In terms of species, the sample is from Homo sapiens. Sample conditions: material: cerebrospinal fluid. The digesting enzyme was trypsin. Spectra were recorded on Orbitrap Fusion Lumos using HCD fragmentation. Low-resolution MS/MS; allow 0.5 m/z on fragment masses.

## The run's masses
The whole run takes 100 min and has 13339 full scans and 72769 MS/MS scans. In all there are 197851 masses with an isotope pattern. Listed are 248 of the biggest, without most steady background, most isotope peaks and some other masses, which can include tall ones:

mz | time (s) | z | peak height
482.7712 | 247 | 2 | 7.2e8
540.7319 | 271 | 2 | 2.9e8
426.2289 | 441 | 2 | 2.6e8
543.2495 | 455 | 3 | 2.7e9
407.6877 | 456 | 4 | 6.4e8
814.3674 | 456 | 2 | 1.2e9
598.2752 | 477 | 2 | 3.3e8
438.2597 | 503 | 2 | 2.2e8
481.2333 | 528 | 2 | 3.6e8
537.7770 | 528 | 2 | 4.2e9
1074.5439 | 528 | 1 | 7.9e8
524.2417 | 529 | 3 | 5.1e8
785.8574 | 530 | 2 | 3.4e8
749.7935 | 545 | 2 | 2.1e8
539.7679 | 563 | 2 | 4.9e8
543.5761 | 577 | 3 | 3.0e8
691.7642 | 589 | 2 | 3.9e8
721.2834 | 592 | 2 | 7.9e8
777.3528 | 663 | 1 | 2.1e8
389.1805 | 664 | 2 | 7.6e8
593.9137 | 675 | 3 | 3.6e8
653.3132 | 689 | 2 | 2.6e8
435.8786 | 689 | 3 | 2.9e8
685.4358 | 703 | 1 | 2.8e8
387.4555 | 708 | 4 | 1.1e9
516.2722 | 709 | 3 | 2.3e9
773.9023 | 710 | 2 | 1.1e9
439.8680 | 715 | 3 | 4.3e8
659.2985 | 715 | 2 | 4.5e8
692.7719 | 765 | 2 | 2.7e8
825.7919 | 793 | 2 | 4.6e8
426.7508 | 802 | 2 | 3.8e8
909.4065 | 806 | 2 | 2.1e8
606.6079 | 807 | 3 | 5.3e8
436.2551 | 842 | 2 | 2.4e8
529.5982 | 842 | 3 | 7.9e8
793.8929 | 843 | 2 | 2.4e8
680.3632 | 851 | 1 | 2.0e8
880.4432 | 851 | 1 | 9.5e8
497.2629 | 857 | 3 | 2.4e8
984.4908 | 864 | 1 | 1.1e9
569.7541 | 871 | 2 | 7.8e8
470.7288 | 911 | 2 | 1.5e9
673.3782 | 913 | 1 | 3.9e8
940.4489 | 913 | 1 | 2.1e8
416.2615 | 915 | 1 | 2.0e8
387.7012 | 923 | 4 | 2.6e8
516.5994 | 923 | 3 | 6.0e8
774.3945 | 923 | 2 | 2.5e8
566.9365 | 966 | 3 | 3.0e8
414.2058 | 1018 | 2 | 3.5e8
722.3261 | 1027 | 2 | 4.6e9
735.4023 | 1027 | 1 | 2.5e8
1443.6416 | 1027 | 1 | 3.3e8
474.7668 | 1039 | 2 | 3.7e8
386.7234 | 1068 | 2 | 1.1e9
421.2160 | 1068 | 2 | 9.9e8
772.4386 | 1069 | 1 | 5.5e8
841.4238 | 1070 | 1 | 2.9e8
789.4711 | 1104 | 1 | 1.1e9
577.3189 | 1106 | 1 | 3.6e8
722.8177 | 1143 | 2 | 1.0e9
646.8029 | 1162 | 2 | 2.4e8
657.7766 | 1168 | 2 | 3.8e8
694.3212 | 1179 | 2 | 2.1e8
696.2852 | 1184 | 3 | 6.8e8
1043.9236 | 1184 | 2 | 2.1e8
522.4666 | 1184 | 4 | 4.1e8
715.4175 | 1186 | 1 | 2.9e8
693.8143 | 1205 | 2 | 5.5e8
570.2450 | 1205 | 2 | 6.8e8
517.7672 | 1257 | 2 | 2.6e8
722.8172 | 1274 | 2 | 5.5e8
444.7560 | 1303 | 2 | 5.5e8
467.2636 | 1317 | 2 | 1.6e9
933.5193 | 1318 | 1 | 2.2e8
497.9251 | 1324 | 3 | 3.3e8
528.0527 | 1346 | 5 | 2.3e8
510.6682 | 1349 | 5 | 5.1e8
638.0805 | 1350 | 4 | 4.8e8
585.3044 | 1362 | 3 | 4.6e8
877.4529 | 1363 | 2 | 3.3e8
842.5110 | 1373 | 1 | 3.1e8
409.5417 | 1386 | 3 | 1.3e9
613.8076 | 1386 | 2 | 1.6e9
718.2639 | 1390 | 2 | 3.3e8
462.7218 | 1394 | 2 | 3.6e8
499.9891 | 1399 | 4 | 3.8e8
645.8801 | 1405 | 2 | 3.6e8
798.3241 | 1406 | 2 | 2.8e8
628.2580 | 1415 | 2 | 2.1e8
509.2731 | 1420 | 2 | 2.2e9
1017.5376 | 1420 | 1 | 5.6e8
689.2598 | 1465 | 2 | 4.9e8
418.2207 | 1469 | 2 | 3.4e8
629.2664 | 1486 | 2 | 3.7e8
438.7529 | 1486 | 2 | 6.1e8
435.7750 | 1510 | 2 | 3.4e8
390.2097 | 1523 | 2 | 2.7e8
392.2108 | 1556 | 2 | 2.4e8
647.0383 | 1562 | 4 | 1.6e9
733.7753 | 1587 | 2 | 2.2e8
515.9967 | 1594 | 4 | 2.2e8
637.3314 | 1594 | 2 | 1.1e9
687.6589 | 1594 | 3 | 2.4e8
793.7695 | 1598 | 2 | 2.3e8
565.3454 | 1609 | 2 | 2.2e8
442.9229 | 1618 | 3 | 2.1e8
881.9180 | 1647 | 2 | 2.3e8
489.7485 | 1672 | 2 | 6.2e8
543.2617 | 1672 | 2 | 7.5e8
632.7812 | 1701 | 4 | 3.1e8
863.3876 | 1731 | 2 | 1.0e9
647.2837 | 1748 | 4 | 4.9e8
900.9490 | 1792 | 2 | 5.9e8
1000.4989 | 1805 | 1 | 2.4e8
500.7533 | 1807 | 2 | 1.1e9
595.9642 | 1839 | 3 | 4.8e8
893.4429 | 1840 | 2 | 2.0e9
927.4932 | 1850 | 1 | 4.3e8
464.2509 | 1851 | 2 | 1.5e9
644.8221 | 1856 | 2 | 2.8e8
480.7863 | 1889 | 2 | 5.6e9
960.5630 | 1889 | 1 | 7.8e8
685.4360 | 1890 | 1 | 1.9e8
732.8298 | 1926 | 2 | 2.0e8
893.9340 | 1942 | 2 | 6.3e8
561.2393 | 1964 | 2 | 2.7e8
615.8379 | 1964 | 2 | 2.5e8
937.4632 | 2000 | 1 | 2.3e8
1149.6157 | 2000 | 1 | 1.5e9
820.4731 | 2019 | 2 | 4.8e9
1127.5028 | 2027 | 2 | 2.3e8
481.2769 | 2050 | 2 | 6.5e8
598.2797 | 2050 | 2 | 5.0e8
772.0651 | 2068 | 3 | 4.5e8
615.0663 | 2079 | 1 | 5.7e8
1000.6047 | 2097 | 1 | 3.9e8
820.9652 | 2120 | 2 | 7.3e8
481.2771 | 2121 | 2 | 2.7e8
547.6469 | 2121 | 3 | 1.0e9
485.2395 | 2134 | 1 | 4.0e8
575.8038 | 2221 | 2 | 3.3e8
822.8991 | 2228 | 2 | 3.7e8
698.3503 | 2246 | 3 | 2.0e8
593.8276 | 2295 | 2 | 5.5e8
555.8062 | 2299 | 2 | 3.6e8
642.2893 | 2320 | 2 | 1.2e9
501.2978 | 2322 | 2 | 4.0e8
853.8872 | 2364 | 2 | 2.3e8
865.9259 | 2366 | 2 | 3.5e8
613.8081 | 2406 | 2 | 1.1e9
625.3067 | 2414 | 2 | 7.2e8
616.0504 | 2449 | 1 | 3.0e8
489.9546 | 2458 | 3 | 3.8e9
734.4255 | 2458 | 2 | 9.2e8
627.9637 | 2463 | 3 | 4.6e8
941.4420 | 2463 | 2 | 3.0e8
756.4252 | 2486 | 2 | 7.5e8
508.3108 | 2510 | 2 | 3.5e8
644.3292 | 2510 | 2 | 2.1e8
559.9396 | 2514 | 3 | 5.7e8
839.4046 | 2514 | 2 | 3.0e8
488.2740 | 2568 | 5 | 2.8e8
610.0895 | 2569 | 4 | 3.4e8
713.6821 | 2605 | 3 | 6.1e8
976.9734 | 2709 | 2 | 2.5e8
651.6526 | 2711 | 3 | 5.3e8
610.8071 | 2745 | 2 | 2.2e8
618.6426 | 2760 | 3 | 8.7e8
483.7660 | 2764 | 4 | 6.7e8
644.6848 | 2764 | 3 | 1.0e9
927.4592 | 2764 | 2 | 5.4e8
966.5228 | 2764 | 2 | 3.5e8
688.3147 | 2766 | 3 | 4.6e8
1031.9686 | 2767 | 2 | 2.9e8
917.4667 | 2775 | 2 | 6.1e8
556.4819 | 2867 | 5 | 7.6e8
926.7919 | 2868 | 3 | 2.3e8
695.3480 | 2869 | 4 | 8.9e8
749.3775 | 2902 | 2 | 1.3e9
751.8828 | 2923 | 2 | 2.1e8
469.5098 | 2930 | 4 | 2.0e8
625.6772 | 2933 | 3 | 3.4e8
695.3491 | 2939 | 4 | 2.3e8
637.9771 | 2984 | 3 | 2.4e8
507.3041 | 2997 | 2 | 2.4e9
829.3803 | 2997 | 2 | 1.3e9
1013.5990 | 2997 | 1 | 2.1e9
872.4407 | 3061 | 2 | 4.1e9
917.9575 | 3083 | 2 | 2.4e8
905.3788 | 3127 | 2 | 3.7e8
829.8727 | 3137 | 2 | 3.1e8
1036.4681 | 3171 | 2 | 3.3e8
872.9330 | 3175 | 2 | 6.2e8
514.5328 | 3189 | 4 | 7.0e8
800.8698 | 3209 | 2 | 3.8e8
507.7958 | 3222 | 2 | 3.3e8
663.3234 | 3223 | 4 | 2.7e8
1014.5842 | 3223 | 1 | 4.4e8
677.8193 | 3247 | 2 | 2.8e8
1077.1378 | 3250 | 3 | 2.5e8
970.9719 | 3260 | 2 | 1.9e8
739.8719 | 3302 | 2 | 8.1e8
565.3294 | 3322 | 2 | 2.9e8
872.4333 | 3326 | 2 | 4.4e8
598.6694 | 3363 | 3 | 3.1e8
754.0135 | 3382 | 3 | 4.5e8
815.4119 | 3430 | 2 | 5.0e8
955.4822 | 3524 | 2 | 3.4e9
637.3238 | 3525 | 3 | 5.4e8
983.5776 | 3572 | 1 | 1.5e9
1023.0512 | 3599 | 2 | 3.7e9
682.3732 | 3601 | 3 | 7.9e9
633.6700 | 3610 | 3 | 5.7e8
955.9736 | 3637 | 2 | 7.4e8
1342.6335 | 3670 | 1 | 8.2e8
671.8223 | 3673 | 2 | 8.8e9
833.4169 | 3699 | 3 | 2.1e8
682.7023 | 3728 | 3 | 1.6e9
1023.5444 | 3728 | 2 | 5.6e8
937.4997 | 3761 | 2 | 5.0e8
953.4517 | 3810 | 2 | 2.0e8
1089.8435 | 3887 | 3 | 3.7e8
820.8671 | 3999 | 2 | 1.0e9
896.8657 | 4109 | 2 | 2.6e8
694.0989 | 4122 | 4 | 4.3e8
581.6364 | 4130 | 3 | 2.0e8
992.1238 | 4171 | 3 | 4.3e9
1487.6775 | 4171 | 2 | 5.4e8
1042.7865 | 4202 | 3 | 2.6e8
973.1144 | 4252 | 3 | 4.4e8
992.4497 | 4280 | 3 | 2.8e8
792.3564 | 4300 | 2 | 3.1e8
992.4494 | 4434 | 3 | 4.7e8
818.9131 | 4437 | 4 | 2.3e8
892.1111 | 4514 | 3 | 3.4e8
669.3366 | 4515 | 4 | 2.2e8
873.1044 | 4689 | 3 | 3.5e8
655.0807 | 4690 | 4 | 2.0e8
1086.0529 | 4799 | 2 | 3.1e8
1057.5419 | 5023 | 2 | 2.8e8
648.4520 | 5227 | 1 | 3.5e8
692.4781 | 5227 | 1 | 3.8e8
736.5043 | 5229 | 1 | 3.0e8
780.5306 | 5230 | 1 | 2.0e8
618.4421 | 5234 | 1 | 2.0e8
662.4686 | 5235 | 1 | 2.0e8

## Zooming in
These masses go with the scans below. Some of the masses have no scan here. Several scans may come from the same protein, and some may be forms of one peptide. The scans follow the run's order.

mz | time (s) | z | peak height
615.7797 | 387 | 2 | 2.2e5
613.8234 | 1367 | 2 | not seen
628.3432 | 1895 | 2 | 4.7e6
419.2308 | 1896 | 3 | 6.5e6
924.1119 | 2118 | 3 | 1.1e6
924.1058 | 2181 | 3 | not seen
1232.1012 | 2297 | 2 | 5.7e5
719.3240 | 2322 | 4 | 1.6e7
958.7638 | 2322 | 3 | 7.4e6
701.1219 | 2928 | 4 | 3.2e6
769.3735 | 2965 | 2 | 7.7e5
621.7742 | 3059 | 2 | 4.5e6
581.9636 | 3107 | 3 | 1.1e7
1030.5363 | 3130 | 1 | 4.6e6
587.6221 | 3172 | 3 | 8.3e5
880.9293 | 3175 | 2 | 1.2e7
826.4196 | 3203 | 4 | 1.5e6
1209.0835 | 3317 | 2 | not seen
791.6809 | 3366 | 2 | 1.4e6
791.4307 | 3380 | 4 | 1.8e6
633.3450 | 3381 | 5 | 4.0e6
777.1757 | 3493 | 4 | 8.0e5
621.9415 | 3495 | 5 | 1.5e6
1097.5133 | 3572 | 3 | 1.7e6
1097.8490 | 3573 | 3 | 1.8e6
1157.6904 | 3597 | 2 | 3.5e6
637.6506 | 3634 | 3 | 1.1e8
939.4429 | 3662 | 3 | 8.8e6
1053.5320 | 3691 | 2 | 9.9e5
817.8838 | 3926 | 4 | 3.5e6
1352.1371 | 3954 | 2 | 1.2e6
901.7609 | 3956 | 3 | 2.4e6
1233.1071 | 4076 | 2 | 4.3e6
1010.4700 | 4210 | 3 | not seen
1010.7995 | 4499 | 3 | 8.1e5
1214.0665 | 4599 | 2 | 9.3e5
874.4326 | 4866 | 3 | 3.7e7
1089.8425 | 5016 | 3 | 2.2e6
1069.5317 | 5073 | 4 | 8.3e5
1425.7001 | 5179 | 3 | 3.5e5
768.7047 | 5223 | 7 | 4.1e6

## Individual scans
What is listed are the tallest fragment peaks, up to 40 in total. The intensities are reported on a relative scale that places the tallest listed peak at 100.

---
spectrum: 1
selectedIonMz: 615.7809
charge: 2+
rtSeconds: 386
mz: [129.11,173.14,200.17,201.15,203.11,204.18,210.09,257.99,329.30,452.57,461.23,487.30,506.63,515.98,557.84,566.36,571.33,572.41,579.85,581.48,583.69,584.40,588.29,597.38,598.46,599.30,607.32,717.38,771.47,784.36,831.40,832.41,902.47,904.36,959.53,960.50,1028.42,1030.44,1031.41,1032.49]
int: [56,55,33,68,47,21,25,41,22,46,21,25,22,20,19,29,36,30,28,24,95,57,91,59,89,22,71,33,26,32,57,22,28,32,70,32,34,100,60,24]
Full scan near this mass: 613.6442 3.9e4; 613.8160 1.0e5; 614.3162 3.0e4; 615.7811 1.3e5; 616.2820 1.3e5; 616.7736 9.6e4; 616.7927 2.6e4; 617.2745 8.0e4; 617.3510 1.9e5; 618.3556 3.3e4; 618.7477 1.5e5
Fragment ions:
203.11,y2
717.38,y6
831.40,y7
902.47,y8
959.53,y9
1030.44,y10
515.98,y10^2+
201.15,b2
329.30,b4
771.47,b8
1028.42,b10
173.14,a2
832.41,y7 isotope
960.50,y9 isotope
1031.41,y10 isotope
Top hit: AQ[Deamidated]AGANTRPC[Carbamidomethyl]PS
Match probability: 95%

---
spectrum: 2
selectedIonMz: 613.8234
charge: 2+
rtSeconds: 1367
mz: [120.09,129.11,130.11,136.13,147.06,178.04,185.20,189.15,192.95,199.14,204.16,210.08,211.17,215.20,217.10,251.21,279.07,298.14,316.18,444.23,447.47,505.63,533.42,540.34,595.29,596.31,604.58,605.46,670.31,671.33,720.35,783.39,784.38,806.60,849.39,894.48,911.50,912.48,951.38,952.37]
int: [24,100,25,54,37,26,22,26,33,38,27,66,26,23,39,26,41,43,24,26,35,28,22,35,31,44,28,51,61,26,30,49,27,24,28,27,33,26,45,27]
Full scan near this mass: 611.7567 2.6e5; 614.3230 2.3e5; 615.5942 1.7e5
Fragment ions:
147.06,y1
204.16,y2
533.42,y5
670.31,y6
783.39,y7
911.50,y8
217.10,b2
316.18,b3
444.23,b4
129.11,y1-18
199.14,b2-18
298.14,b3-18
189.15,a2
894.48,y8-17 or a8
671.33,y6 isotope
784.38,y7 isotope
Top hit: DTVQIHDITGK
Match probability: 99%

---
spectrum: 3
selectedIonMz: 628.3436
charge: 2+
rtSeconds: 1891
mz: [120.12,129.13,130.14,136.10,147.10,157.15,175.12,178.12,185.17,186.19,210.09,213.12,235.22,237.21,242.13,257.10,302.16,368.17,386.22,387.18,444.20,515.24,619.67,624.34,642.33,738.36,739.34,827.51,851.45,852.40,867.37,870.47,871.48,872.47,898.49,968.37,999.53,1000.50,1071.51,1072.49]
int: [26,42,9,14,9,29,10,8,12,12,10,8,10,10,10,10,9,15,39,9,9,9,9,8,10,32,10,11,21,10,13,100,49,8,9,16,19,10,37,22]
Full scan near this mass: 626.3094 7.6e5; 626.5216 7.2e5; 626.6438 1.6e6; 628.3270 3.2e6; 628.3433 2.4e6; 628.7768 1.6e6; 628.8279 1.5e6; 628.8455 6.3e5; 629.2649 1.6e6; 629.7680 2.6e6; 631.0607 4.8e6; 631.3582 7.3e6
Fragment ions:
175.12,y1
870.47,y7
999.53,y8
129.13,b2
257.10,b3
386.22,b4
242.13,b5^2+
157.15,y1-18
368.17,b4-18
619.67,precursor-18^2+
387.18,b4 isotope
871.48,y7 isotope
1000.50,y8 isotope
Top hit: AGKEPGLQ[Deamidated]IWR
Match probability: 90%

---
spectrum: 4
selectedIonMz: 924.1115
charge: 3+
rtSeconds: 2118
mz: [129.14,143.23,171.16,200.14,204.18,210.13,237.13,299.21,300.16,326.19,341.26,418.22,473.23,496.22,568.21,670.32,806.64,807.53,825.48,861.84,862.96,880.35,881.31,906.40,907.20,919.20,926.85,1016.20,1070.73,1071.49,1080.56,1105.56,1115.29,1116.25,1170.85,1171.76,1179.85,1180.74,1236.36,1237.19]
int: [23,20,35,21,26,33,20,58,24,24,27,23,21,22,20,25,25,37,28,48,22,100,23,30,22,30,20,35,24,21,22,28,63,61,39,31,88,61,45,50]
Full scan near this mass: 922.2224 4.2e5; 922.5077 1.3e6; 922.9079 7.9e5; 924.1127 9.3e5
Fragment ions:
204.18,y2
418.22,y4
670.32,y6
806.64,y14^2+
1115.29,y19^2+
1179.85,y20^2+
1236.36,y21^2+
171.16,b2
299.21,b3
880.35,b15^2+
129.14,y1-18
1070.73,y18-18^2+
143.23,a2
Top hit: VAQLEAQC[Carbamidomethyl]Q[Deamidated]EPC[Carbamidomethyl]KDTVQIHDITGK via the M+1 peak
Match probability: 60%
Also possible: VAQLEAQC[Carbamidomethyl]QEPC[Carbamidomethyl]KDTVQ[Deamidated]IHDITGK via the M+1 peak [25%]

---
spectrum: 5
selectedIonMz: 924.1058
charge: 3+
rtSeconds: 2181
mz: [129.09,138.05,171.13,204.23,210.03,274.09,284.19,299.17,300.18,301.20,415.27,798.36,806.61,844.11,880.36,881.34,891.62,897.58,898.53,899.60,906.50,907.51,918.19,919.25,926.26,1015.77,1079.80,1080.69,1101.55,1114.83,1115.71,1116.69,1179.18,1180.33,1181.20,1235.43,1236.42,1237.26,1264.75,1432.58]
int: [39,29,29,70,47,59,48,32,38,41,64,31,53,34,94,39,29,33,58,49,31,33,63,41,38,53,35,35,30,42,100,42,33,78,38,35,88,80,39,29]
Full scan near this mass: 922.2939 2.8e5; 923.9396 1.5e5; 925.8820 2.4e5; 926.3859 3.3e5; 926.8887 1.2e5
Fragment ions:
204.23,y2
1015.77,y17^2+
1079.80,y18^2+
1115.71,y19^2+
1180.33,y20^2+
1236.42,y21^2+
171.13,b2
299.17,b3
880.36,b15^2+
129.09,y1-18
918.19,precursor-18^3+
Top hit: VAQLEAQC[Carbamidomethyl]Q[Deamidated]EPC[Carbamidomethyl]KDTVQ[Deamidated]IHDITGK
Match probability: 25%
Also possible: VAQLEAQ[Deamidated]C[Carbamidomethyl]QEPC[Carbamidomethyl]KDTVQ[Deamidated]IHDITGK [20%]; VAQLEAQ[Deamidated]C[Carbamidomethyl]Q[Deamidated]EPC[Carbamidomethyl]KDTVQIHDITGK [20%]; VAQ[Deamidated]LEAQC[Carbamidomethyl]QEPC[Carbamidomethyl]KDTVQ[Deamidated]IHDITGK [10%]
The fragments leave the site open.

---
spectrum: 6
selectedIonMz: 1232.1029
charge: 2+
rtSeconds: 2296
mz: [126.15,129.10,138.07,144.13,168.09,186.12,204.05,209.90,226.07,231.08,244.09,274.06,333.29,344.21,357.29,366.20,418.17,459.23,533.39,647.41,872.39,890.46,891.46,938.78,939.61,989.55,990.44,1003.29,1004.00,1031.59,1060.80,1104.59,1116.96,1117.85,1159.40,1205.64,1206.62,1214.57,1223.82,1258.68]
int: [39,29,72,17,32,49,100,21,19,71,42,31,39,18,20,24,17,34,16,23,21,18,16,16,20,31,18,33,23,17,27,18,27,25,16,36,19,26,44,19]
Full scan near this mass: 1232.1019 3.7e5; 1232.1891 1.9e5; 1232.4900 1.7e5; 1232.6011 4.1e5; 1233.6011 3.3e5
Fragment ions:
333.29,y3
533.39,y5
647.41,y6
890.46,y8
989.55,y9
1104.59,y10
1205.64,y11
1003.29,y18^2+
1060.80,y19^2+
1116.96,y20^2+
231.08,b2
344.21,b3
459.23,b4
1031.59,b9
1258.68,b11
129.10,y1-18
872.39,a8 or y8-18
1159.40,b10 or b21^2+
990.44,y9 isotope
1206.62,y11 isotope
Top hit: TEIDKPSQ[Deamidated]MQVTDVQDNSISVK
Match probability: 80%
Also possible: TEIDKPSQMQ[Deamidated]VTDVQDNSISVK [15%]
The fragments leave the site open.

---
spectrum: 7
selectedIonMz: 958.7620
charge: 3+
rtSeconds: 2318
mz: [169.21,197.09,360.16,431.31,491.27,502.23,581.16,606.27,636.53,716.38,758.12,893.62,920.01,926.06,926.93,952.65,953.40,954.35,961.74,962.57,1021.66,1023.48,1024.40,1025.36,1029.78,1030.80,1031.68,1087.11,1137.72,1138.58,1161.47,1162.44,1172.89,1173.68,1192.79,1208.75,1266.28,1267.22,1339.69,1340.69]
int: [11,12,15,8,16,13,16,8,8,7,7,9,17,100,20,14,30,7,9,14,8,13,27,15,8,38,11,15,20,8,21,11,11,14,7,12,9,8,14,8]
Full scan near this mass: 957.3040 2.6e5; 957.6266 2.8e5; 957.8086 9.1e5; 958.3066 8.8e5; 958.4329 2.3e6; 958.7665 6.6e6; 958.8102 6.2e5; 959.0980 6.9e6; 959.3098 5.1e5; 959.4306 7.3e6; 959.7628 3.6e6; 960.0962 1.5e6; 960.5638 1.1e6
Fragment ions:
491.27,y5
606.27,y6
1024.40,y10
1161.47,y11
581.16,y11^2+
716.38,y14^2+
961.74,y19^2+
1030.80,y20^2+
1087.11,y21^2+
1137.72,y22^2+
1172.89,y23^2+
1208.75,y24^2+
1266.28,y25^2+
1339.69,y26^2+
893.62,y26^3+
197.09,b2
758.12,b15^2+
1192.79,b23^2+
1021.66,y20-18^2+
169.21,a2
431.31,a4
502.23,a5
926.06,b18^2+ or y27^3+
1025.36,y10 isotope
1162.44,y11 isotope
Top hit: VPFDAATLHTSTAMAAQHGMDDDGTGQ[Deamidated]K
Match probability: 95%

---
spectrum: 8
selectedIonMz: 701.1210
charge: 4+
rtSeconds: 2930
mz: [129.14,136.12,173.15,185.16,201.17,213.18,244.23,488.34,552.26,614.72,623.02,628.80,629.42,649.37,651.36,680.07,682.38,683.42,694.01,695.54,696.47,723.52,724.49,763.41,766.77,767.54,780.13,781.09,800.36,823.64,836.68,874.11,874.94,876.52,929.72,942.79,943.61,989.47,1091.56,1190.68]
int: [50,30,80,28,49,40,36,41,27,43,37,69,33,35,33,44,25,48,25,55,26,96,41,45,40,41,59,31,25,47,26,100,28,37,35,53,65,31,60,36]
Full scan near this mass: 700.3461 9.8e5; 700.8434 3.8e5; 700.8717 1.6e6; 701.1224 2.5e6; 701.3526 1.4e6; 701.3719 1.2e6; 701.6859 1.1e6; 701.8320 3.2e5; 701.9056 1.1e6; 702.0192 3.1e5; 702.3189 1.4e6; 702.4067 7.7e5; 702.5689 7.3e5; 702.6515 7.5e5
Fragment ions:
989.47,y8
680.07,y11^2+
723.52,y12^2+
780.13,y13^2+
836.68,y14^2+
929.72,y16^2+
552.26,b6
651.36,b7
943.61,b9
766.77,b21^3+
876.52,b24^3+
136.12,imm Y
Top hit: GLKPGVVYEGQ[Deamidated]LISIQQYGHQEVTR via the M+1 peak
Match probability: 75%
Also possible: GLKPGVVYEGQLISIQ[Deamidated]QYGHQEVTR via the M+1 peak [10%]

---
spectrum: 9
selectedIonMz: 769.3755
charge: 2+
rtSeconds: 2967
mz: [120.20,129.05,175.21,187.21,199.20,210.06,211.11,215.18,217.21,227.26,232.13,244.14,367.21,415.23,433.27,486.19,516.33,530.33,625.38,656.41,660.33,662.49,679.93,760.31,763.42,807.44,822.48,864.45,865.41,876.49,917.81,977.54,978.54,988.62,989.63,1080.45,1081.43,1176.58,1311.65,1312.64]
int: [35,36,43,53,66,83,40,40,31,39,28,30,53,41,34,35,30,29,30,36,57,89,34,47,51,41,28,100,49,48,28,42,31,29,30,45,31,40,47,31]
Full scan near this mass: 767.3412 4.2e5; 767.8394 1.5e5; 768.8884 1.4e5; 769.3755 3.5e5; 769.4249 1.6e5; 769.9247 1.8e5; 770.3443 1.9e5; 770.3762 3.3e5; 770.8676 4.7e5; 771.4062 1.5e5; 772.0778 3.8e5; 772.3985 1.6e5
Fragment ions:
175.21,y1
516.33,y4
660.33,y6
807.44,y7
864.45,y8
977.54,y9
1080.45,y10
1311.65,y12
227.26,b2
199.20,a2
656.41,b6-18 or y12^2+
760.31,precursor-18^2+
120.20,imm F
865.41,y8 isotope
978.54,y9 isotope
1081.43,y10 isotope
1312.64,y12 isotope
Top hit: LLCQCLGFGSGHFR
Match probability: 99%

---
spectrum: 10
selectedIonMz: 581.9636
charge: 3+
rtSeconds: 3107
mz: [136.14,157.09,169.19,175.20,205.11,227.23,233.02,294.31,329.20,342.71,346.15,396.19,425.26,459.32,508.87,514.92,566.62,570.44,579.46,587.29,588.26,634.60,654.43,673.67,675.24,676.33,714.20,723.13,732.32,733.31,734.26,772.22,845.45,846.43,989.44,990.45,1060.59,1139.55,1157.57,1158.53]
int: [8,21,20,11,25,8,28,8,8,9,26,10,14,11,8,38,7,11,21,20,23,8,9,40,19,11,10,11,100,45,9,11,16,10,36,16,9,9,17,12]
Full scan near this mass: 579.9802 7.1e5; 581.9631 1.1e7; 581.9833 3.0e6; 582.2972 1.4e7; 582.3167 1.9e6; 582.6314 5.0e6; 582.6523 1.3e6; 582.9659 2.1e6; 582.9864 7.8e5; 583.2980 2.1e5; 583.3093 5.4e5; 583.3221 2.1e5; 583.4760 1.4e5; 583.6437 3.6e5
Fragment ions:
175.20,y1
425.26,y3
588.26,y4
675.24,y5
732.32,y6
845.45,y7
989.44,y9
1060.59,y10
1157.57,y11
579.46,y11^2+
233.02,b2
346.15,b3
459.32,b4
587.29,b5
294.31,b5^2+
342.71,b6^2+
157.09,y1-18
205.11,a2
1139.55,y11-18 or b12-17
136.14,imm Y
676.33,y5 isotope
733.31,y6 isotope
846.43,y7 isotope
990.45,y9 isotope
1158.53,y11 isotope
Top hit: TMLLQPAGSLGSYSYR
Match probability: 99%

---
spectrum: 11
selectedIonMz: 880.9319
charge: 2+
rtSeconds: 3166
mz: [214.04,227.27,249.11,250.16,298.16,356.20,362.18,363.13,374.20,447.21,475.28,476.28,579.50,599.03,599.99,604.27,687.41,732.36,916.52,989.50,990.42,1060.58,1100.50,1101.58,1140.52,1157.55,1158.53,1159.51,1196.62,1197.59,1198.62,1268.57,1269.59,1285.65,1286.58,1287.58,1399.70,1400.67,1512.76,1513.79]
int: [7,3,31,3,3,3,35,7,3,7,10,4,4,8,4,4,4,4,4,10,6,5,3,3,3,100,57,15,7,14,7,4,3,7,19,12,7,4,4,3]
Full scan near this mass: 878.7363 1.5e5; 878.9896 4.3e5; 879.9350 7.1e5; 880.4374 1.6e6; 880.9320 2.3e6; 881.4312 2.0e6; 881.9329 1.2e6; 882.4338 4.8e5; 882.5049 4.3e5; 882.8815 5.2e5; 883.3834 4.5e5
Against scan 10, this peptide measures about 16.98 Da heavier. Shared peaks include scan 10's y6, y9, y10, y11 and y11^2+. Shifted by that mass: that scan's b5 to 604.27.
Fragment ions:
732.36,y6
989.50,y9
1060.58,y10
1157.55,y11
579.50,y11^2+
1286.58,y12
1399.70,y13
1512.76,y14
249.11,b2
362.18,b3
475.28,b4
604.27,b5
916.52,b9
1140.52,y11-17
1268.57,y12-18
447.21,a4
363.13,b3 isotope
476.28,b4 isotope
990.42,y9 isotope
1158.53,y11 isotope
1287.58,y12 isotope
1400.67,y13 isotope
1513.79,y14 isotope
Top hit: TM[Oxidation]LLQ[Deamidated]PAGSLGSYSYR
Match probability: 99%

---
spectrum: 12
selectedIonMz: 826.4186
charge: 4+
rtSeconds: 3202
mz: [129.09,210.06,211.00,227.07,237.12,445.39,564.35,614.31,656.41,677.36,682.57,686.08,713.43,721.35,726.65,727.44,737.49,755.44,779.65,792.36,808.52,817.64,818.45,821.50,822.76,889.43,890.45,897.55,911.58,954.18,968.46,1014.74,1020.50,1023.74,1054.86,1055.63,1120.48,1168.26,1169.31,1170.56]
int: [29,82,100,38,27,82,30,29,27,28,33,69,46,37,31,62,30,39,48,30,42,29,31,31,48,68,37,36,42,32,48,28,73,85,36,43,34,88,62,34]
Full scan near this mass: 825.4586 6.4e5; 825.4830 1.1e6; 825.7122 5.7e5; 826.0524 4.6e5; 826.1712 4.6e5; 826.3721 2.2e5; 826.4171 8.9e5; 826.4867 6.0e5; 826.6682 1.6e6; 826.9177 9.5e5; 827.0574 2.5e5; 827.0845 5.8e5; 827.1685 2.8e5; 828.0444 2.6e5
Fragment ions:
721.35,y7
792.36,y8
889.43,y9
445.39,y9^2+
897.55,y18^2+
954.18,y19^2+
1054.86,y21^2+
1168.26,y23^2+
237.12,b2
968.46,b9
755.44,b14^2+
129.09,y1-18
890.45,y9 isotope
Top hit: VHVSEEGTEPEAMLQ[Deamidated]VLGPKPALPAGTEDTAK
Match probability: 70%

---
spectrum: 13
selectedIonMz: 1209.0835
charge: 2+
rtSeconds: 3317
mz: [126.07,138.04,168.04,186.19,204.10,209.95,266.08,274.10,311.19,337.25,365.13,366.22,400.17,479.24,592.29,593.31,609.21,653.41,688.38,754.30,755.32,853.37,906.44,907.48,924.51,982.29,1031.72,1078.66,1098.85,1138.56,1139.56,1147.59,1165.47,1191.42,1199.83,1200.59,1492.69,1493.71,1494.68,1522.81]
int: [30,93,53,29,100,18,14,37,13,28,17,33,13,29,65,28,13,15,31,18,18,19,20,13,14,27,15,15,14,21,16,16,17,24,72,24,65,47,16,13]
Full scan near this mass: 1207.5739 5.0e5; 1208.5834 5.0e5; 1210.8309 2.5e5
Fragment ions:
653.41,y5
754.30,y6
853.37,y7
982.29,y8
1138.56,y10
1492.69,y13
186.19,b2
609.21,b6
924.51,b9
168.04,b2-18
266.08,b3-17
365.13,b4-17
479.24,b5-17
592.29,b6-17
906.44,b9-18
1199.83,precursor-18^2+
593.31,b6-17 isotope
1139.56,y10 isotope
1493.71,y13 isotope
Top hit: QGPVNLLSDPEQGVEVTGQ[Deamidated]YER via the M+1 peak
Match probability: 85%

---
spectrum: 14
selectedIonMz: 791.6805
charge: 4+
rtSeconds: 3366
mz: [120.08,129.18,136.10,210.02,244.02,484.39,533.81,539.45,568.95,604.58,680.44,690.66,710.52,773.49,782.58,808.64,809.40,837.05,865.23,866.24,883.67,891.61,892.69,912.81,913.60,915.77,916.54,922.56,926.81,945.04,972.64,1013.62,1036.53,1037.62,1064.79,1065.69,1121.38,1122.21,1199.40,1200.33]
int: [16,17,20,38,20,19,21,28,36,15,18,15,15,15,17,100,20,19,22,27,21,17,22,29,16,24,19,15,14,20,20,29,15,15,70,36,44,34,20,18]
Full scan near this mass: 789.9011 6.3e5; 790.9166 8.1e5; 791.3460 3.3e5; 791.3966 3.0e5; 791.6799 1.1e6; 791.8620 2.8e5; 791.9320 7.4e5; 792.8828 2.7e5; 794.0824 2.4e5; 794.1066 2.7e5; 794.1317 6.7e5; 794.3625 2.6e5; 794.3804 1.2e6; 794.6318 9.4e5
Fragment ions:
808.64,y13^2+
915.77,y15^2+
1036.53,y18^2+
1064.79,y19^2+
1121.38,y20^2+
1199.40,y22^2+
912.81,y25^3+
922.56,b10
136.10,imm Y
Top hit: IAGDAPLQGVLGGALTIPC[Carbamidomethyl]HVHYLRPPPSR via the M+1 peak
Match probability: 35%

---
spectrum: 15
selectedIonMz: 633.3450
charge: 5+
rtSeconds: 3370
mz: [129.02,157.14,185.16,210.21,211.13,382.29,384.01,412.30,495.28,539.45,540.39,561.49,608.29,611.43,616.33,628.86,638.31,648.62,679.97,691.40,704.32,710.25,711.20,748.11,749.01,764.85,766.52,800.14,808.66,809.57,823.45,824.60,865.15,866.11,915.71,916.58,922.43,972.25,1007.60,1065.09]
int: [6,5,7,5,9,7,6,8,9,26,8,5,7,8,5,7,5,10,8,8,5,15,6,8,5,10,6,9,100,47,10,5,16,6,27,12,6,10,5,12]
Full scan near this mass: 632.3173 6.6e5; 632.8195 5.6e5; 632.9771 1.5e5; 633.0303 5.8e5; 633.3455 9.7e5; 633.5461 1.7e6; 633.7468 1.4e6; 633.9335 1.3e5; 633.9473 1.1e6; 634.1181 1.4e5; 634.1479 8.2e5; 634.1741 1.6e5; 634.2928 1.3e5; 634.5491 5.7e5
Fragment ions:
679.97,y11^2+
808.66,y13^2+
915.71,y15^2+
972.25,y16^2+
648.62,y16^3+
710.25,y19^3+
748.11,y20^3+
800.14,y22^3+
185.16,b2
638.31,b7
766.52,b8
823.45,b9
922.43,b10
824.60,b9 isotope
Top hit: IAGDAPLQGVLGGALTIPC[Carbamidomethyl]HVHYLRPPPSR
Match probability: 99%

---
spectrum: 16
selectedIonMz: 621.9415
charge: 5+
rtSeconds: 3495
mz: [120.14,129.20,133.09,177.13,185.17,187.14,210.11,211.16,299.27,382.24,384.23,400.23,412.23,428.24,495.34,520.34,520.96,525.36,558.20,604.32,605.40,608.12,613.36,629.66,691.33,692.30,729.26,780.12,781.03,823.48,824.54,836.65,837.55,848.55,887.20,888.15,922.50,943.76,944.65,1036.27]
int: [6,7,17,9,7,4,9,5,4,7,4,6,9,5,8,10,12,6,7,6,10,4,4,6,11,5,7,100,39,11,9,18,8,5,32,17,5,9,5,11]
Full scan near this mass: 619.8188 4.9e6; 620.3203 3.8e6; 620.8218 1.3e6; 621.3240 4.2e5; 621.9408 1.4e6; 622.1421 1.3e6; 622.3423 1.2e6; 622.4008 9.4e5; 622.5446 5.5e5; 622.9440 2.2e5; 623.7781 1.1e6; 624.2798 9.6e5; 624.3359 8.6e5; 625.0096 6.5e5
Compared with scan 15, this peptide measures about 57.02 Da lighter. Shared peaks include that scan's b2, b9 and b10. Shifted by that mass, divided by the ion's charge: scan 15's y13^2+ to 780.12, y15^2+ to 887.20, y16^2+ to 943.76, y16^3+ to 629.66.
Fragment ions:
780.12,y13^2+
836.65,y14^2+
887.20,y15^2+
943.76,y16^2+
629.66,y16^3+
1036.27,y19^2+
185.17,b2
428.24,b5
525.36,b6
823.48,b9
922.50,b10
400.23,a5
412.23,b9^2+ or y7^2+
691.33,y19^3+ or y6-18
Top hit: IAGDAPLQGVLGGALTIPCHVHYLRPPPSR
Match probability: 90%

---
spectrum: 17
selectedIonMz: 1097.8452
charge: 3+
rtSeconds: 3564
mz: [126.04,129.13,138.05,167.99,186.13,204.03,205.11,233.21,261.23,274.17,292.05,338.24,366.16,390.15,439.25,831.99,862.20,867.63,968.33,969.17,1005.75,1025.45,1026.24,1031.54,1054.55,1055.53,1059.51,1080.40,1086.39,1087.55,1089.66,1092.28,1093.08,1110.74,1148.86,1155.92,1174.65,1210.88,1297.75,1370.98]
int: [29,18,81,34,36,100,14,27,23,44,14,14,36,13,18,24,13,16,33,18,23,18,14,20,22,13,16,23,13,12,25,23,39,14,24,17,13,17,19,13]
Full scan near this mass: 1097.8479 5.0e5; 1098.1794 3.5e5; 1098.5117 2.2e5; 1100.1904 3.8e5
Fragment ions: none
Top hit: unknown

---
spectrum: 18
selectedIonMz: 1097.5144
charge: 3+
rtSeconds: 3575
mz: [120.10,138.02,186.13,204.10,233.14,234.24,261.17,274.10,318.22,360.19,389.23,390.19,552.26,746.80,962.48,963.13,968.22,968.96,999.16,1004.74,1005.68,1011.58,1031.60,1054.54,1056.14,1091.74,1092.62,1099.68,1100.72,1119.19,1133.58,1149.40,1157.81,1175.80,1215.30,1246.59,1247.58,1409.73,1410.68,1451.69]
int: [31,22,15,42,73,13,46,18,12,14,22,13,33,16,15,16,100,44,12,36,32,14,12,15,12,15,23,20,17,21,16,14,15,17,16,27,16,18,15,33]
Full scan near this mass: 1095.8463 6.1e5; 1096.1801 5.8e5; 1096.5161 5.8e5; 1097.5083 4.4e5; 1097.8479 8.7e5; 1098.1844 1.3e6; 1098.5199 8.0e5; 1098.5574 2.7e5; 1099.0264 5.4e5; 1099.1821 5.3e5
Fragment ions:
204.10,y2
318.22,y3
389.23,y4
552.26,y5
1409.73,y12
1031.60,y17^2+
1157.81,y19^2+
1215.30,y20^2+
261.17,b2
1092.62,b9
186.13,y2-18
233.14,a2
120.10,imm F
1410.68,y12 isotope
Top hit: FLEPFDIDDHQQVHC[Carbamidomethyl]PYDQLQIYANGK
Match probability: 90%

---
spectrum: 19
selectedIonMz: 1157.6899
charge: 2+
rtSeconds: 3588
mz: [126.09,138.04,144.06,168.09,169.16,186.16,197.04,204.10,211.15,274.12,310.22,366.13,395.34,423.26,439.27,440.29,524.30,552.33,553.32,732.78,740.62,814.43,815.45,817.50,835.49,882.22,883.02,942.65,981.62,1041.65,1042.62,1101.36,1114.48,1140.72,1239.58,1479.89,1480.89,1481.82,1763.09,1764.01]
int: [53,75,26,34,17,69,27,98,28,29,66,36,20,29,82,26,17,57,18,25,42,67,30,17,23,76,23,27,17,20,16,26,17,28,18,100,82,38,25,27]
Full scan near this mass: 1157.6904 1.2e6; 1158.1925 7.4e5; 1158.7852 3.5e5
Fragment ions:
814.43,y8
942.65,y9
1041.65,y10
1140.72,y11
1479.89,y14
740.62,y14^2+
1763.09,y17
882.22,y17^2+
1101.36,y21^2+
211.15,b2
310.22,b3
423.26,b4
552.33,b5
835.49,b8
817.50,b8-18
395.34,a4
524.30,a5
553.32,b5 isotope
815.45,y8 isotope
1042.62,y10 isotope
1480.89,y14 isotope
1764.01,y17 isotope
Top hit: IPVIEPSVPELVVKPGATVTLR
Match probability: 90%

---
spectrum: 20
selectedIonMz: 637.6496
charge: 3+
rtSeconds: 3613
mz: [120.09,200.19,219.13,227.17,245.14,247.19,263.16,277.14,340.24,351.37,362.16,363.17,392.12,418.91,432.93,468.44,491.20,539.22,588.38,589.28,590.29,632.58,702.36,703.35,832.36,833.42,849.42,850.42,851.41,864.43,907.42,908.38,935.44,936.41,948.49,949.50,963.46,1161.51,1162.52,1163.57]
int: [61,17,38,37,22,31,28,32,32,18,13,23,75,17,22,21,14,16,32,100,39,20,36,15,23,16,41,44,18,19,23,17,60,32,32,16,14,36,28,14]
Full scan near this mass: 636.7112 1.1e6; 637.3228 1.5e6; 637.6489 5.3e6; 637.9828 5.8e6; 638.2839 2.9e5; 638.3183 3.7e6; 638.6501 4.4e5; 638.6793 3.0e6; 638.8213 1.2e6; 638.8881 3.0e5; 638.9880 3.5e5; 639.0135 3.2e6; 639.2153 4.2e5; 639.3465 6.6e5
Fragment ions:
363.17,y3
589.28,y5
702.36,y6
849.42,y7
948.49,y8
200.19,b2
850.42,b8
963.46,b9
245.14,y2-17
832.36,y7-17 or b8-18
120.09,imm F
590.29,y5 isotope
703.35,y6 isotope
851.41,b8 isotope
949.50,y8 isotope
Top hit: AQGFTEDTIVFLPQ[Deamidated]TDK
Match probability: 75%

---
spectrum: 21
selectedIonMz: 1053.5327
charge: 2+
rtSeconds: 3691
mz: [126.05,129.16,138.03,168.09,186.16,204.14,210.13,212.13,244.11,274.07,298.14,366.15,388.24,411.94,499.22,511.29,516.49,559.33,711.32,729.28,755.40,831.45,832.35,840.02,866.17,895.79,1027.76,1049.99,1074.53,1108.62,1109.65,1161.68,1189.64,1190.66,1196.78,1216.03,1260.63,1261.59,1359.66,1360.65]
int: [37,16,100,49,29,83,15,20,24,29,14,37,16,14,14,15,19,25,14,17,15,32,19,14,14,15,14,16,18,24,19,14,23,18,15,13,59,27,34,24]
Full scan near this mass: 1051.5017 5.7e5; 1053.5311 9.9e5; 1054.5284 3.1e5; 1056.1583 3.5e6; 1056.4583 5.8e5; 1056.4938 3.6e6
Fragment ions:
388.24,y4
516.49,y5
831.45,y8
1074.53,y10
1189.64,y11
1260.63,y12
1359.66,y13
129.16,b2
1161.68,b12
499.22,y5-17
212.13,b3-18
729.28,b8-18
832.35,y8 isotope
1190.66,y11 isotope
1261.59,y12 isotope
1360.65,y13 isotope
Top hit: AGTMSVSLVADENPFAQGALK
Match probability: 90%

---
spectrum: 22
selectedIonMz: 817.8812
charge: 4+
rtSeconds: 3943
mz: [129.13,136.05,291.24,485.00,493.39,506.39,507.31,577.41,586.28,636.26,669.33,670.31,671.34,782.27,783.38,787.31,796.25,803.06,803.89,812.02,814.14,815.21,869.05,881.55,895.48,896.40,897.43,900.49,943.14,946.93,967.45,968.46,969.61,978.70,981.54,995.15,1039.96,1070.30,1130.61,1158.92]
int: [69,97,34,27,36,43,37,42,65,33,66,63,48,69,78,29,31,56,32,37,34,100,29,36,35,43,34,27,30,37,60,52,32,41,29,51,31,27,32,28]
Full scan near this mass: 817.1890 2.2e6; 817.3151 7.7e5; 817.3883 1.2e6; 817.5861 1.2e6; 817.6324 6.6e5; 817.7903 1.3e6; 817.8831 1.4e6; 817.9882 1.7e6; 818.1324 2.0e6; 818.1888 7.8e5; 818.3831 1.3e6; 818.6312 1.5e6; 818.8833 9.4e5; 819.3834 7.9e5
Fragment ions:
291.24,y3
783.38,y7
896.40,y8
967.45,y9
1130.61,y10
1070.30,b19^2+
129.13,y1-18
136.05,imm Y
Top hit: SPHWGSTYSVSVVETDYDQYALLYSQ[Deamidated]GSK
Match probability: 75%
Also possible: SPHWGSTYSVSVVETDYDQYALLYSQGSK via the M+1 peak [5%]
Deamidation and a 13C precursor both add about 1 Da.

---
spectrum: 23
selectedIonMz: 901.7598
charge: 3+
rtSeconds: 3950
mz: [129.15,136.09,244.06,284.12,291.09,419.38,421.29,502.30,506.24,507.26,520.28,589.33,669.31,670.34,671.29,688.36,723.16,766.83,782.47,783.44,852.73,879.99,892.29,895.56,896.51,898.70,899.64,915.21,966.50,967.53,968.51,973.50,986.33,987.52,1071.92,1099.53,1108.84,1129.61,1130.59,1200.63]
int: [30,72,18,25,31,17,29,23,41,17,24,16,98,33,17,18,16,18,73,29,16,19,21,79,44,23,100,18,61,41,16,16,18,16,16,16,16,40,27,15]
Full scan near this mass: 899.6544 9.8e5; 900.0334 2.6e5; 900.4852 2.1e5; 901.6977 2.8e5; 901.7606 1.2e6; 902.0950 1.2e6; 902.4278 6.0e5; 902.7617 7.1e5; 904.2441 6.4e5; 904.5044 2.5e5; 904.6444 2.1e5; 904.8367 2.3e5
Fragment ions:
291.09,y3
419.38,y4
506.24,y5
669.31,y6
782.47,y7
895.56,y8
966.50,y9
1129.61,y10
1099.53,b19^2+
129.15,y1-18
520.28,b5-18
136.09,imm Y
507.26,y5 isotope
670.34,y6 isotope
783.44,y7 isotope
896.51,y8 isotope
967.53,y9 isotope
1130.59,y10 isotope
Top hit: STYSVSVVETDYDQYALLYSQGSK
Match probability: 90%

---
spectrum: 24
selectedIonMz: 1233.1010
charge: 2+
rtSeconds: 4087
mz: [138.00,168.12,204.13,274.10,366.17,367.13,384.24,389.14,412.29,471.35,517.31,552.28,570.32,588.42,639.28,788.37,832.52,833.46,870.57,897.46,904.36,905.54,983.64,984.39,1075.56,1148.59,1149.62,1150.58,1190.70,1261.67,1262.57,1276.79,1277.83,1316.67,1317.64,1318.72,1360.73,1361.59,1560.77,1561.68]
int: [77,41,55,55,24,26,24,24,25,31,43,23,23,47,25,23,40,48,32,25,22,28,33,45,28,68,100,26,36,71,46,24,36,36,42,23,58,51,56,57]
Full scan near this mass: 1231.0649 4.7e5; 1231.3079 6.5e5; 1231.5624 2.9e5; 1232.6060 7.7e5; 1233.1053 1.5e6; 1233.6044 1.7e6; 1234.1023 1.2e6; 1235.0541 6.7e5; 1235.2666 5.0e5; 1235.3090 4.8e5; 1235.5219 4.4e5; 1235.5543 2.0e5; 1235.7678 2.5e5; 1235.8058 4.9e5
Fragment ions:
517.31,y5
588.42,y6
832.52,y8
1075.56,y10
1190.70,y11
1261.67,y12
1360.73,y13
1560.77,y15
905.54,b10
412.29,b5-18
570.32,b7-18
788.37,b9-18
274.10,a3
1262.57,y12 isotope
1361.59,y13 isotope
1561.68,y15 isotope
Top hit: VSN[Deamidated]GAGTMSVSLVADENPFAQ[Deamidated]GALK
Match probability: 65%
Also possible: VSNGAGTMSVSLVADENPFAQ[Deamidated]GALK via the M+1 peak [10%]
Deamidation and a 13C precursor both add about 1 Da.

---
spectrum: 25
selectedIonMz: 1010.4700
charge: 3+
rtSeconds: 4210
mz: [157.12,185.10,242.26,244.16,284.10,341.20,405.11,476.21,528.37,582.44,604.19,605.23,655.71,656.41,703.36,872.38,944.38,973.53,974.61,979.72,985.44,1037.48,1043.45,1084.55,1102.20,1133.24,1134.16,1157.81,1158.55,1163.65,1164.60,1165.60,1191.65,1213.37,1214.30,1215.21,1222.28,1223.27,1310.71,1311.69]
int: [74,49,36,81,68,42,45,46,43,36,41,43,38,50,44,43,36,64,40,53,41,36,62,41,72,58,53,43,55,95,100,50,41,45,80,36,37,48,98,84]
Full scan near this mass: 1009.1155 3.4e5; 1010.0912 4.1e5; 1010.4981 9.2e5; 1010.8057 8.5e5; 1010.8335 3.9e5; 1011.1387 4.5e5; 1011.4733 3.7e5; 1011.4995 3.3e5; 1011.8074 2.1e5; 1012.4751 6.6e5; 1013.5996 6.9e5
Fragment ions:
284.10,y2
528.37,y4
872.38,y7
985.44,y8
1084.55,y9
1310.71,y11
405.11,b3
476.21,b4
604.19,b5
703.36,b6
944.38,b8
973.53,b16^2+
1043.45,b9 or y17^2+
1213.37,y10 or y20^2+
1311.69,y11 isotope
Top hit: C[Carbamidomethyl]DEAQVLQVWDDPYPEVLSQEPFHK
Match probability: 99%

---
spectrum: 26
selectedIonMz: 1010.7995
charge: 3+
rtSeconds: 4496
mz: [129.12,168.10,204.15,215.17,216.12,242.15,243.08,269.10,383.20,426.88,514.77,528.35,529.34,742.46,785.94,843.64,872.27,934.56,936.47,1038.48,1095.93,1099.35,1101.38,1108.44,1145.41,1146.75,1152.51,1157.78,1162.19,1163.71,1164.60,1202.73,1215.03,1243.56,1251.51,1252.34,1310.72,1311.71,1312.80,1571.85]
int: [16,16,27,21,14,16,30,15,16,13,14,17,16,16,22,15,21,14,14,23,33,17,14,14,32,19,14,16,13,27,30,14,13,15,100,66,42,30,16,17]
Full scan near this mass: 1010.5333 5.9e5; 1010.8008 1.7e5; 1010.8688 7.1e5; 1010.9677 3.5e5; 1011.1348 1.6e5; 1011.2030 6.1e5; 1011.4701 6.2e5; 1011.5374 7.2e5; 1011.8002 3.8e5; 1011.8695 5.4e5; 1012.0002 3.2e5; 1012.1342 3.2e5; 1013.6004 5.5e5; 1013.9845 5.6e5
Relative to scan 25, this peptide measures about 0.99 Da heavier. Recurring here: scan 25's y4, y7 and y11.
Fragment ions:
528.35,y4
872.27,y7
1310.72,y11
785.94,y13^2+
843.64,y14^2+
1108.44,y18^2+
1164.60,y19^2+
129.12,y1-18
1311.71,y11 isotope
Top hit: C[Carbamidomethyl]DEAQVLQ[Deamidated]VWDDPYPEVLSQEPFHK
Match probability: 50%
Also possible: C[Carbamidomethyl]DEAQ[Deamidated]VLQVWDDPYPEVLSQEPFHK [5%]
The fragments leave the site open.

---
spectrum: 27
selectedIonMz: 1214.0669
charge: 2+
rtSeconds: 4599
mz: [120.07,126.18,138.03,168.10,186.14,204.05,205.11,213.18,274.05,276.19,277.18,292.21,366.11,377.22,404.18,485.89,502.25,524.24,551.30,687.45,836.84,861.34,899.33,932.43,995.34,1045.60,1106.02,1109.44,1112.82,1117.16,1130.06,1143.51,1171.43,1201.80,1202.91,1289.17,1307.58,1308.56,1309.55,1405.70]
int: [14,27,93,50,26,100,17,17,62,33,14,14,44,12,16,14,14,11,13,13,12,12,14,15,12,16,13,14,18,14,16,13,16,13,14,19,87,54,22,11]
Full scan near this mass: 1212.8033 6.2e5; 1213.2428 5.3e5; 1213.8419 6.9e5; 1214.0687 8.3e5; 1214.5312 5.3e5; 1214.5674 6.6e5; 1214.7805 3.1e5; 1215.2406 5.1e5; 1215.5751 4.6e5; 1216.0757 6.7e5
Fragment ions:
524.24,y4
687.45,y5
1307.58,y11
213.18,b2
861.34,b7-17
1405.70,a12
120.07,imm F
1308.56,y11 isotope
Top hit: LVFQQFDLEPSEGCFYDYVK
Match probability: 60%

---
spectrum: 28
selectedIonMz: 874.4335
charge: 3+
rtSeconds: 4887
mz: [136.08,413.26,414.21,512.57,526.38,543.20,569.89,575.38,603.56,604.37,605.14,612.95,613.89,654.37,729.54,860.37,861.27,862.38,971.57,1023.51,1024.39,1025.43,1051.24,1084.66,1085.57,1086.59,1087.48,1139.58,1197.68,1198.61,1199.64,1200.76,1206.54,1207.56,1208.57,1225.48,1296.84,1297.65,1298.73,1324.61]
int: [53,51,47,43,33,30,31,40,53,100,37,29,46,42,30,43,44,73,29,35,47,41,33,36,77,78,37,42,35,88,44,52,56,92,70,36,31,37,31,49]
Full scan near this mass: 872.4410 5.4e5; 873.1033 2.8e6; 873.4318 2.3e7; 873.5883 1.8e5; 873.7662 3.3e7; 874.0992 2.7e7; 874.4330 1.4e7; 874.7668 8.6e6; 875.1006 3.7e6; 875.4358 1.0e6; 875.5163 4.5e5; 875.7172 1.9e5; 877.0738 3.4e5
Fragment ions:
1198.61,y10
612.95,b6
1024.39,b10
1199.64,y10 isotope
Top hit: ADSPLEQPEGSPLTQDDRQVELPV via the M+1 peak
Match probability: 30%

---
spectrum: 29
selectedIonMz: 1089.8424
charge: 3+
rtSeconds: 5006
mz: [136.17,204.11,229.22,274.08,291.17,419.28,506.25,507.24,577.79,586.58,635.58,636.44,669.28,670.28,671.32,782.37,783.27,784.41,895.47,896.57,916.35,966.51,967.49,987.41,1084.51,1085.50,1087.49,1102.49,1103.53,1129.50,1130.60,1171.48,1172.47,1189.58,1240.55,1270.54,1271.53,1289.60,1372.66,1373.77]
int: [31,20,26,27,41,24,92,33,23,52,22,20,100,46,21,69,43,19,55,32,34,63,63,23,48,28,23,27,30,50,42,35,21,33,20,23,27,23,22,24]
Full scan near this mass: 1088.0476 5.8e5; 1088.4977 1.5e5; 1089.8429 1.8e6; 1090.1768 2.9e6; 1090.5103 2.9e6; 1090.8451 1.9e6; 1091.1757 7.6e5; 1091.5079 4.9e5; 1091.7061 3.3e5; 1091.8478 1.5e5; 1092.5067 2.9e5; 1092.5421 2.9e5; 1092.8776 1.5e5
Against scan 23, the neutral mass is about 564.25 Da heavier. Shared peaks include scan 23's y3, y4, y5, y6, y7, y8, y9 and y10.
Fragment ions:
291.17,y3
419.28,y4
506.25,y5
669.28,y6
782.37,y7
895.47,y8
966.51,y9
1129.50,y10
1372.66,y12
916.35,b8
1102.49,b10
1189.58,b11
274.08,y3-17
1240.55,y11-17
1171.48,b11-18
1270.54,b12-18
1271.53,b12-17
136.17,imm Y
507.24,y5 isotope
670.28,y6 isotope
783.27,y7 isotope
896.57,y8 isotope
1130.60,y10 isotope
1172.47,b11-18 isotope
Top hit: SPHWGSTYSVSVVETDYDQYALLYSQGSK
Match probability: 90%

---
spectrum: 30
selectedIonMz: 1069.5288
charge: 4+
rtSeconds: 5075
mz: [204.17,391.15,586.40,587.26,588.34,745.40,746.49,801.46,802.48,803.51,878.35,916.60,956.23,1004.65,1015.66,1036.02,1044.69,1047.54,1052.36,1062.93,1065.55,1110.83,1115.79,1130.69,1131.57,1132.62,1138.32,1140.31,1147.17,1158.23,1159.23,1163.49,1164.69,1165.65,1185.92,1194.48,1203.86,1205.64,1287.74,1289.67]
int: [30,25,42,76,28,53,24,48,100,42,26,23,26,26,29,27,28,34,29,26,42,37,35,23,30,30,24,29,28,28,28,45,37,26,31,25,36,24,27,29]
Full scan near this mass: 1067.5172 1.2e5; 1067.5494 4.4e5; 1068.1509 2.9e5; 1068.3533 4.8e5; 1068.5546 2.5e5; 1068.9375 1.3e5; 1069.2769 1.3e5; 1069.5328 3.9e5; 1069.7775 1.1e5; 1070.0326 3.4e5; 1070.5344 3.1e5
Fragment ions:
391.15,y3
587.26,y5
745.40,y7
802.48,y8
1044.69,y10
1131.57,b9
1138.32,b21^2+
588.34,y5 isotope
746.49,y7 isotope
803.51,y8 isotope
Top hit: QGQIIYNWQGAQSTQDEVAASAILTAQLDEELGGTPVQ[Deamidated]SR via the M+1 peak
Match probability: 30%
Also possible: QGQ[Deamidated]IIYNWQGAQSTQDEVAASAILTAQLDEELGGTPVQ[Deamidated]SR [5%]

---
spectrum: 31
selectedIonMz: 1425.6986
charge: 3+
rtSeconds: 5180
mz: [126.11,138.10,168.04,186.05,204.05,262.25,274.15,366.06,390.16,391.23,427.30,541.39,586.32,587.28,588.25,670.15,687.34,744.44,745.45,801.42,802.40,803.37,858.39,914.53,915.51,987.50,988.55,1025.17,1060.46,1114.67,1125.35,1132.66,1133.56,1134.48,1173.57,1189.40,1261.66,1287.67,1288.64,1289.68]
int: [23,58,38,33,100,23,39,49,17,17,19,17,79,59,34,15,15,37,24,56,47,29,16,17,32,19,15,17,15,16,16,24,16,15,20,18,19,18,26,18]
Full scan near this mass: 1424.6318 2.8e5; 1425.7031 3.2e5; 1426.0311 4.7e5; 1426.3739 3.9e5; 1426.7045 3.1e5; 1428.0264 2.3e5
Fragment ions:
262.25,y2
390.16,y3
586.32,y5
687.34,y6
744.44,y7
801.42,y8
914.53,y9
1287.67,y12
186.05,b2
541.39,b5
1261.66,b11
1025.17,b18^2+
1060.46,b19^2+
168.04,b2-18
987.50,b8-18
1173.57,b10-17
988.55,b8-18 isotope
Top hit: QGQ[Deamidated]IIYN[Deamidated]WQGAQSTQDEVAASAILTAQLDEELGGTPVQSR
Match probability: 65%
Also possible: QGQ[Deamidated]IIYNWQ[Deamidated]GAQSTQDEVAASAILTAQLDEELGGTPVQSR [5%]
The fragments leave the site open.

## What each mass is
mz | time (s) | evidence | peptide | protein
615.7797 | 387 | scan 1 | AQ[Deamidated]AGANTRPC[Carbamidomethyl]PS | HSPG2
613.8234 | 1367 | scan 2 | DTVQIHDITGK | FGG
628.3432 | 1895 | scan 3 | AGKEPGLQ[Deamidated]IWR | GSN
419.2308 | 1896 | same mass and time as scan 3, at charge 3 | AGKEPGLQ[Deamidated]IWR | GSN
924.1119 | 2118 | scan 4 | VAQLEAQC[Carbamidomethyl]Q[Deamidated]EPC[Carbamidomethyl]KDTVQIHDITGK via the M+1 peak (uncertain) | FGG
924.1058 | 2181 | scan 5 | VAQLEAQC[Carbamidomethyl]Q[Deamidated]EPC[Carbamidomethyl]KDTVQ[Deamidated]IHDITGK (only a guess) | FGG, if the peptide is right
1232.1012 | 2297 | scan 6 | TEIDKPSQ[Deamidated]MQVTDVQDNSISVK (site uncertain) | FN1
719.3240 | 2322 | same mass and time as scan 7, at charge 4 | VPFDAATLHTSTAMAAQHGMDDDGTGQ[Deamidated]K | GSN
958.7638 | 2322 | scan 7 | VPFDAATLHTSTAMAAQHGMDDDGTGQ[Deamidated]K | GSN
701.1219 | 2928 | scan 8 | GLKPGVVYEGQ[Deamidated]LISIQQYGHQEVTR via the M+1 peak (uncertain) | FN1
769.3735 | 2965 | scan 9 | LLCQCLGFGSGHFR | FN1
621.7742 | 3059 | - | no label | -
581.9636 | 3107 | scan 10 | TMLLQPAGSLGSYSYR | PTGDS
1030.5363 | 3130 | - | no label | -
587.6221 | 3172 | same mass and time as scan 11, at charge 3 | TM[Oxidation]LLQ[Deamidated]PAGSLGSYSYR | PTGDS
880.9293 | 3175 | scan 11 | TM[Oxidation]LLQ[Deamidated]PAGSLGSYSYR | PTGDS
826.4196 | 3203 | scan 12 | VHVSEEGTEPEAMLQ[Deamidated]VLGPKPALPAGTEDTAK (uncertain) | GSN, if the peptide is right
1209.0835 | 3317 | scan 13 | QGPVNLLSDPEQGVEVTGQ[Deamidated]YER via the M+1 peak | ITIH4
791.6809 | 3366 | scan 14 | IAGDAPLQGVLGGALTIPC[Carbamidomethyl]HVHYLRPPPSR via the M+1 peak (only a guess) | BCAN, if the peptide is right
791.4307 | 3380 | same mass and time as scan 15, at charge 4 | IAGDAPLQGVLGGALTIPC[Carbamidomethyl]HVHYLRPPPSR | BCAN
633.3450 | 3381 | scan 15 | IAGDAPLQGVLGGALTIPC[Carbamidomethyl]HVHYLRPPPSR | BCAN
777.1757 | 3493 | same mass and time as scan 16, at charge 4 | IAGDAPLQGVLGGALTIPCHVHYLRPPPSR | BCAN
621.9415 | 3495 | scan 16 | IAGDAPLQGVLGGALTIPCHVHYLRPPPSR | BCAN
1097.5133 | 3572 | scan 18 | FLEPFDIDDHQQVHC[Carbamidomethyl]PYDQLQIYANGK | C1R
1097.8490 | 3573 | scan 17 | no label | -
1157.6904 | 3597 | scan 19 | IPVIEPSVPELVVKPGATVTLR | CSF1R
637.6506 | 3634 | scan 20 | AQGFTEDTIVFLPQ[Deamidated]TDK (uncertain) | PTGDS, if the peptide is right
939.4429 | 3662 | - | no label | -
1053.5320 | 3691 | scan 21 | AGTMSVSLVADENPFAQGALK | GSN
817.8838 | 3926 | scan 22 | SPHWGSTYSVSVVETDYDQYALLYSQ[Deamidated]GSK (uncertain) | PTGDS, if the peptide is right
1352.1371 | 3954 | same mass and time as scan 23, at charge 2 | STYSVSVVETDYDQYALLYSQGSK | PTGDS
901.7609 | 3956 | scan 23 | STYSVSVVETDYDQYALLYSQGSK | PTGDS
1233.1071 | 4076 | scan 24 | VSN[Deamidated]GAGTMSVSLVADENPFAQ[Deamidated]GALK (uncertain) | GSN, if the peptide is right
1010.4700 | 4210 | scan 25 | C[Carbamidomethyl]DEAQVLQVWDDPYPEVLSQEPFHK | CSF1R
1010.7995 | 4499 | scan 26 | C[Carbamidomethyl]DEAQVLQ[Deamidated]VWDDPYPEVLSQEPFHK (uncertain) | CSF1R, if the peptide is right
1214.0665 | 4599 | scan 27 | LVFQQFDLEPSEGCFYDYVK (uncertain) | C1R, if the peptide is right
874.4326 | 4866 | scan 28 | ADSPLEQPEGSPLTQDDRQVELPV via the M+1 peak (only a guess) | CSF1, if the peptide is right
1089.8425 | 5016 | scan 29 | SPHWGSTYSVSVVETDYDQYALLYSQGSK | PTGDS
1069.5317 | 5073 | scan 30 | QGQIIYNWQGAQSTQDEVAASAILTAQLDEELGGTPVQ[Deamidated]SR via the M+1 peak (only a guess) | GSN, if the peptide is right
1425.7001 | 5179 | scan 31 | QGQ[Deamidated]IIYN[Deamidated]WQGAQSTQDEVAASAILTAQLDEELGGTPVQSR (uncertain) | GSN, if the peptide is right
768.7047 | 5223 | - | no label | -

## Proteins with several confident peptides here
- Scans 2 and 4: 2 peptides of Fibrinogen gamma chain (FGG, P02679). These scans cover residues 154-177 of its 453 residues. Scan 5 may belong here too.
- Scans 3, 7 and 21: 3 peptides of Gelsolin (GSN, P06396). These scans cover residues 62-72, 307-327 and 420-447 of its 782 residues. Scans 12, 24, 30 and 31 may belong here too.
- Scans 6, 8 and 9: 3 peptides of Fibronectin (FN1, P02751). These scans cover residues 670-694, 1631-1652 and 2322-2335 of its 2477 residues.
- Scans 10, 11, 23 and 29: 3 peptides of Prostaglandin-H2 D-isomerase (PTGDS, P41222). These scans cover residues 93-137 of its 190 residues. Scans 20 and 22 may belong here too.
- Scans 19 and 25: 2 peptides of Macrophage colony-stimulating factor 1 receptor (CSF1R, P07333). These scans cover residues 20-41 and 441-465 of its 972 residues. Scan 26 may belong here too.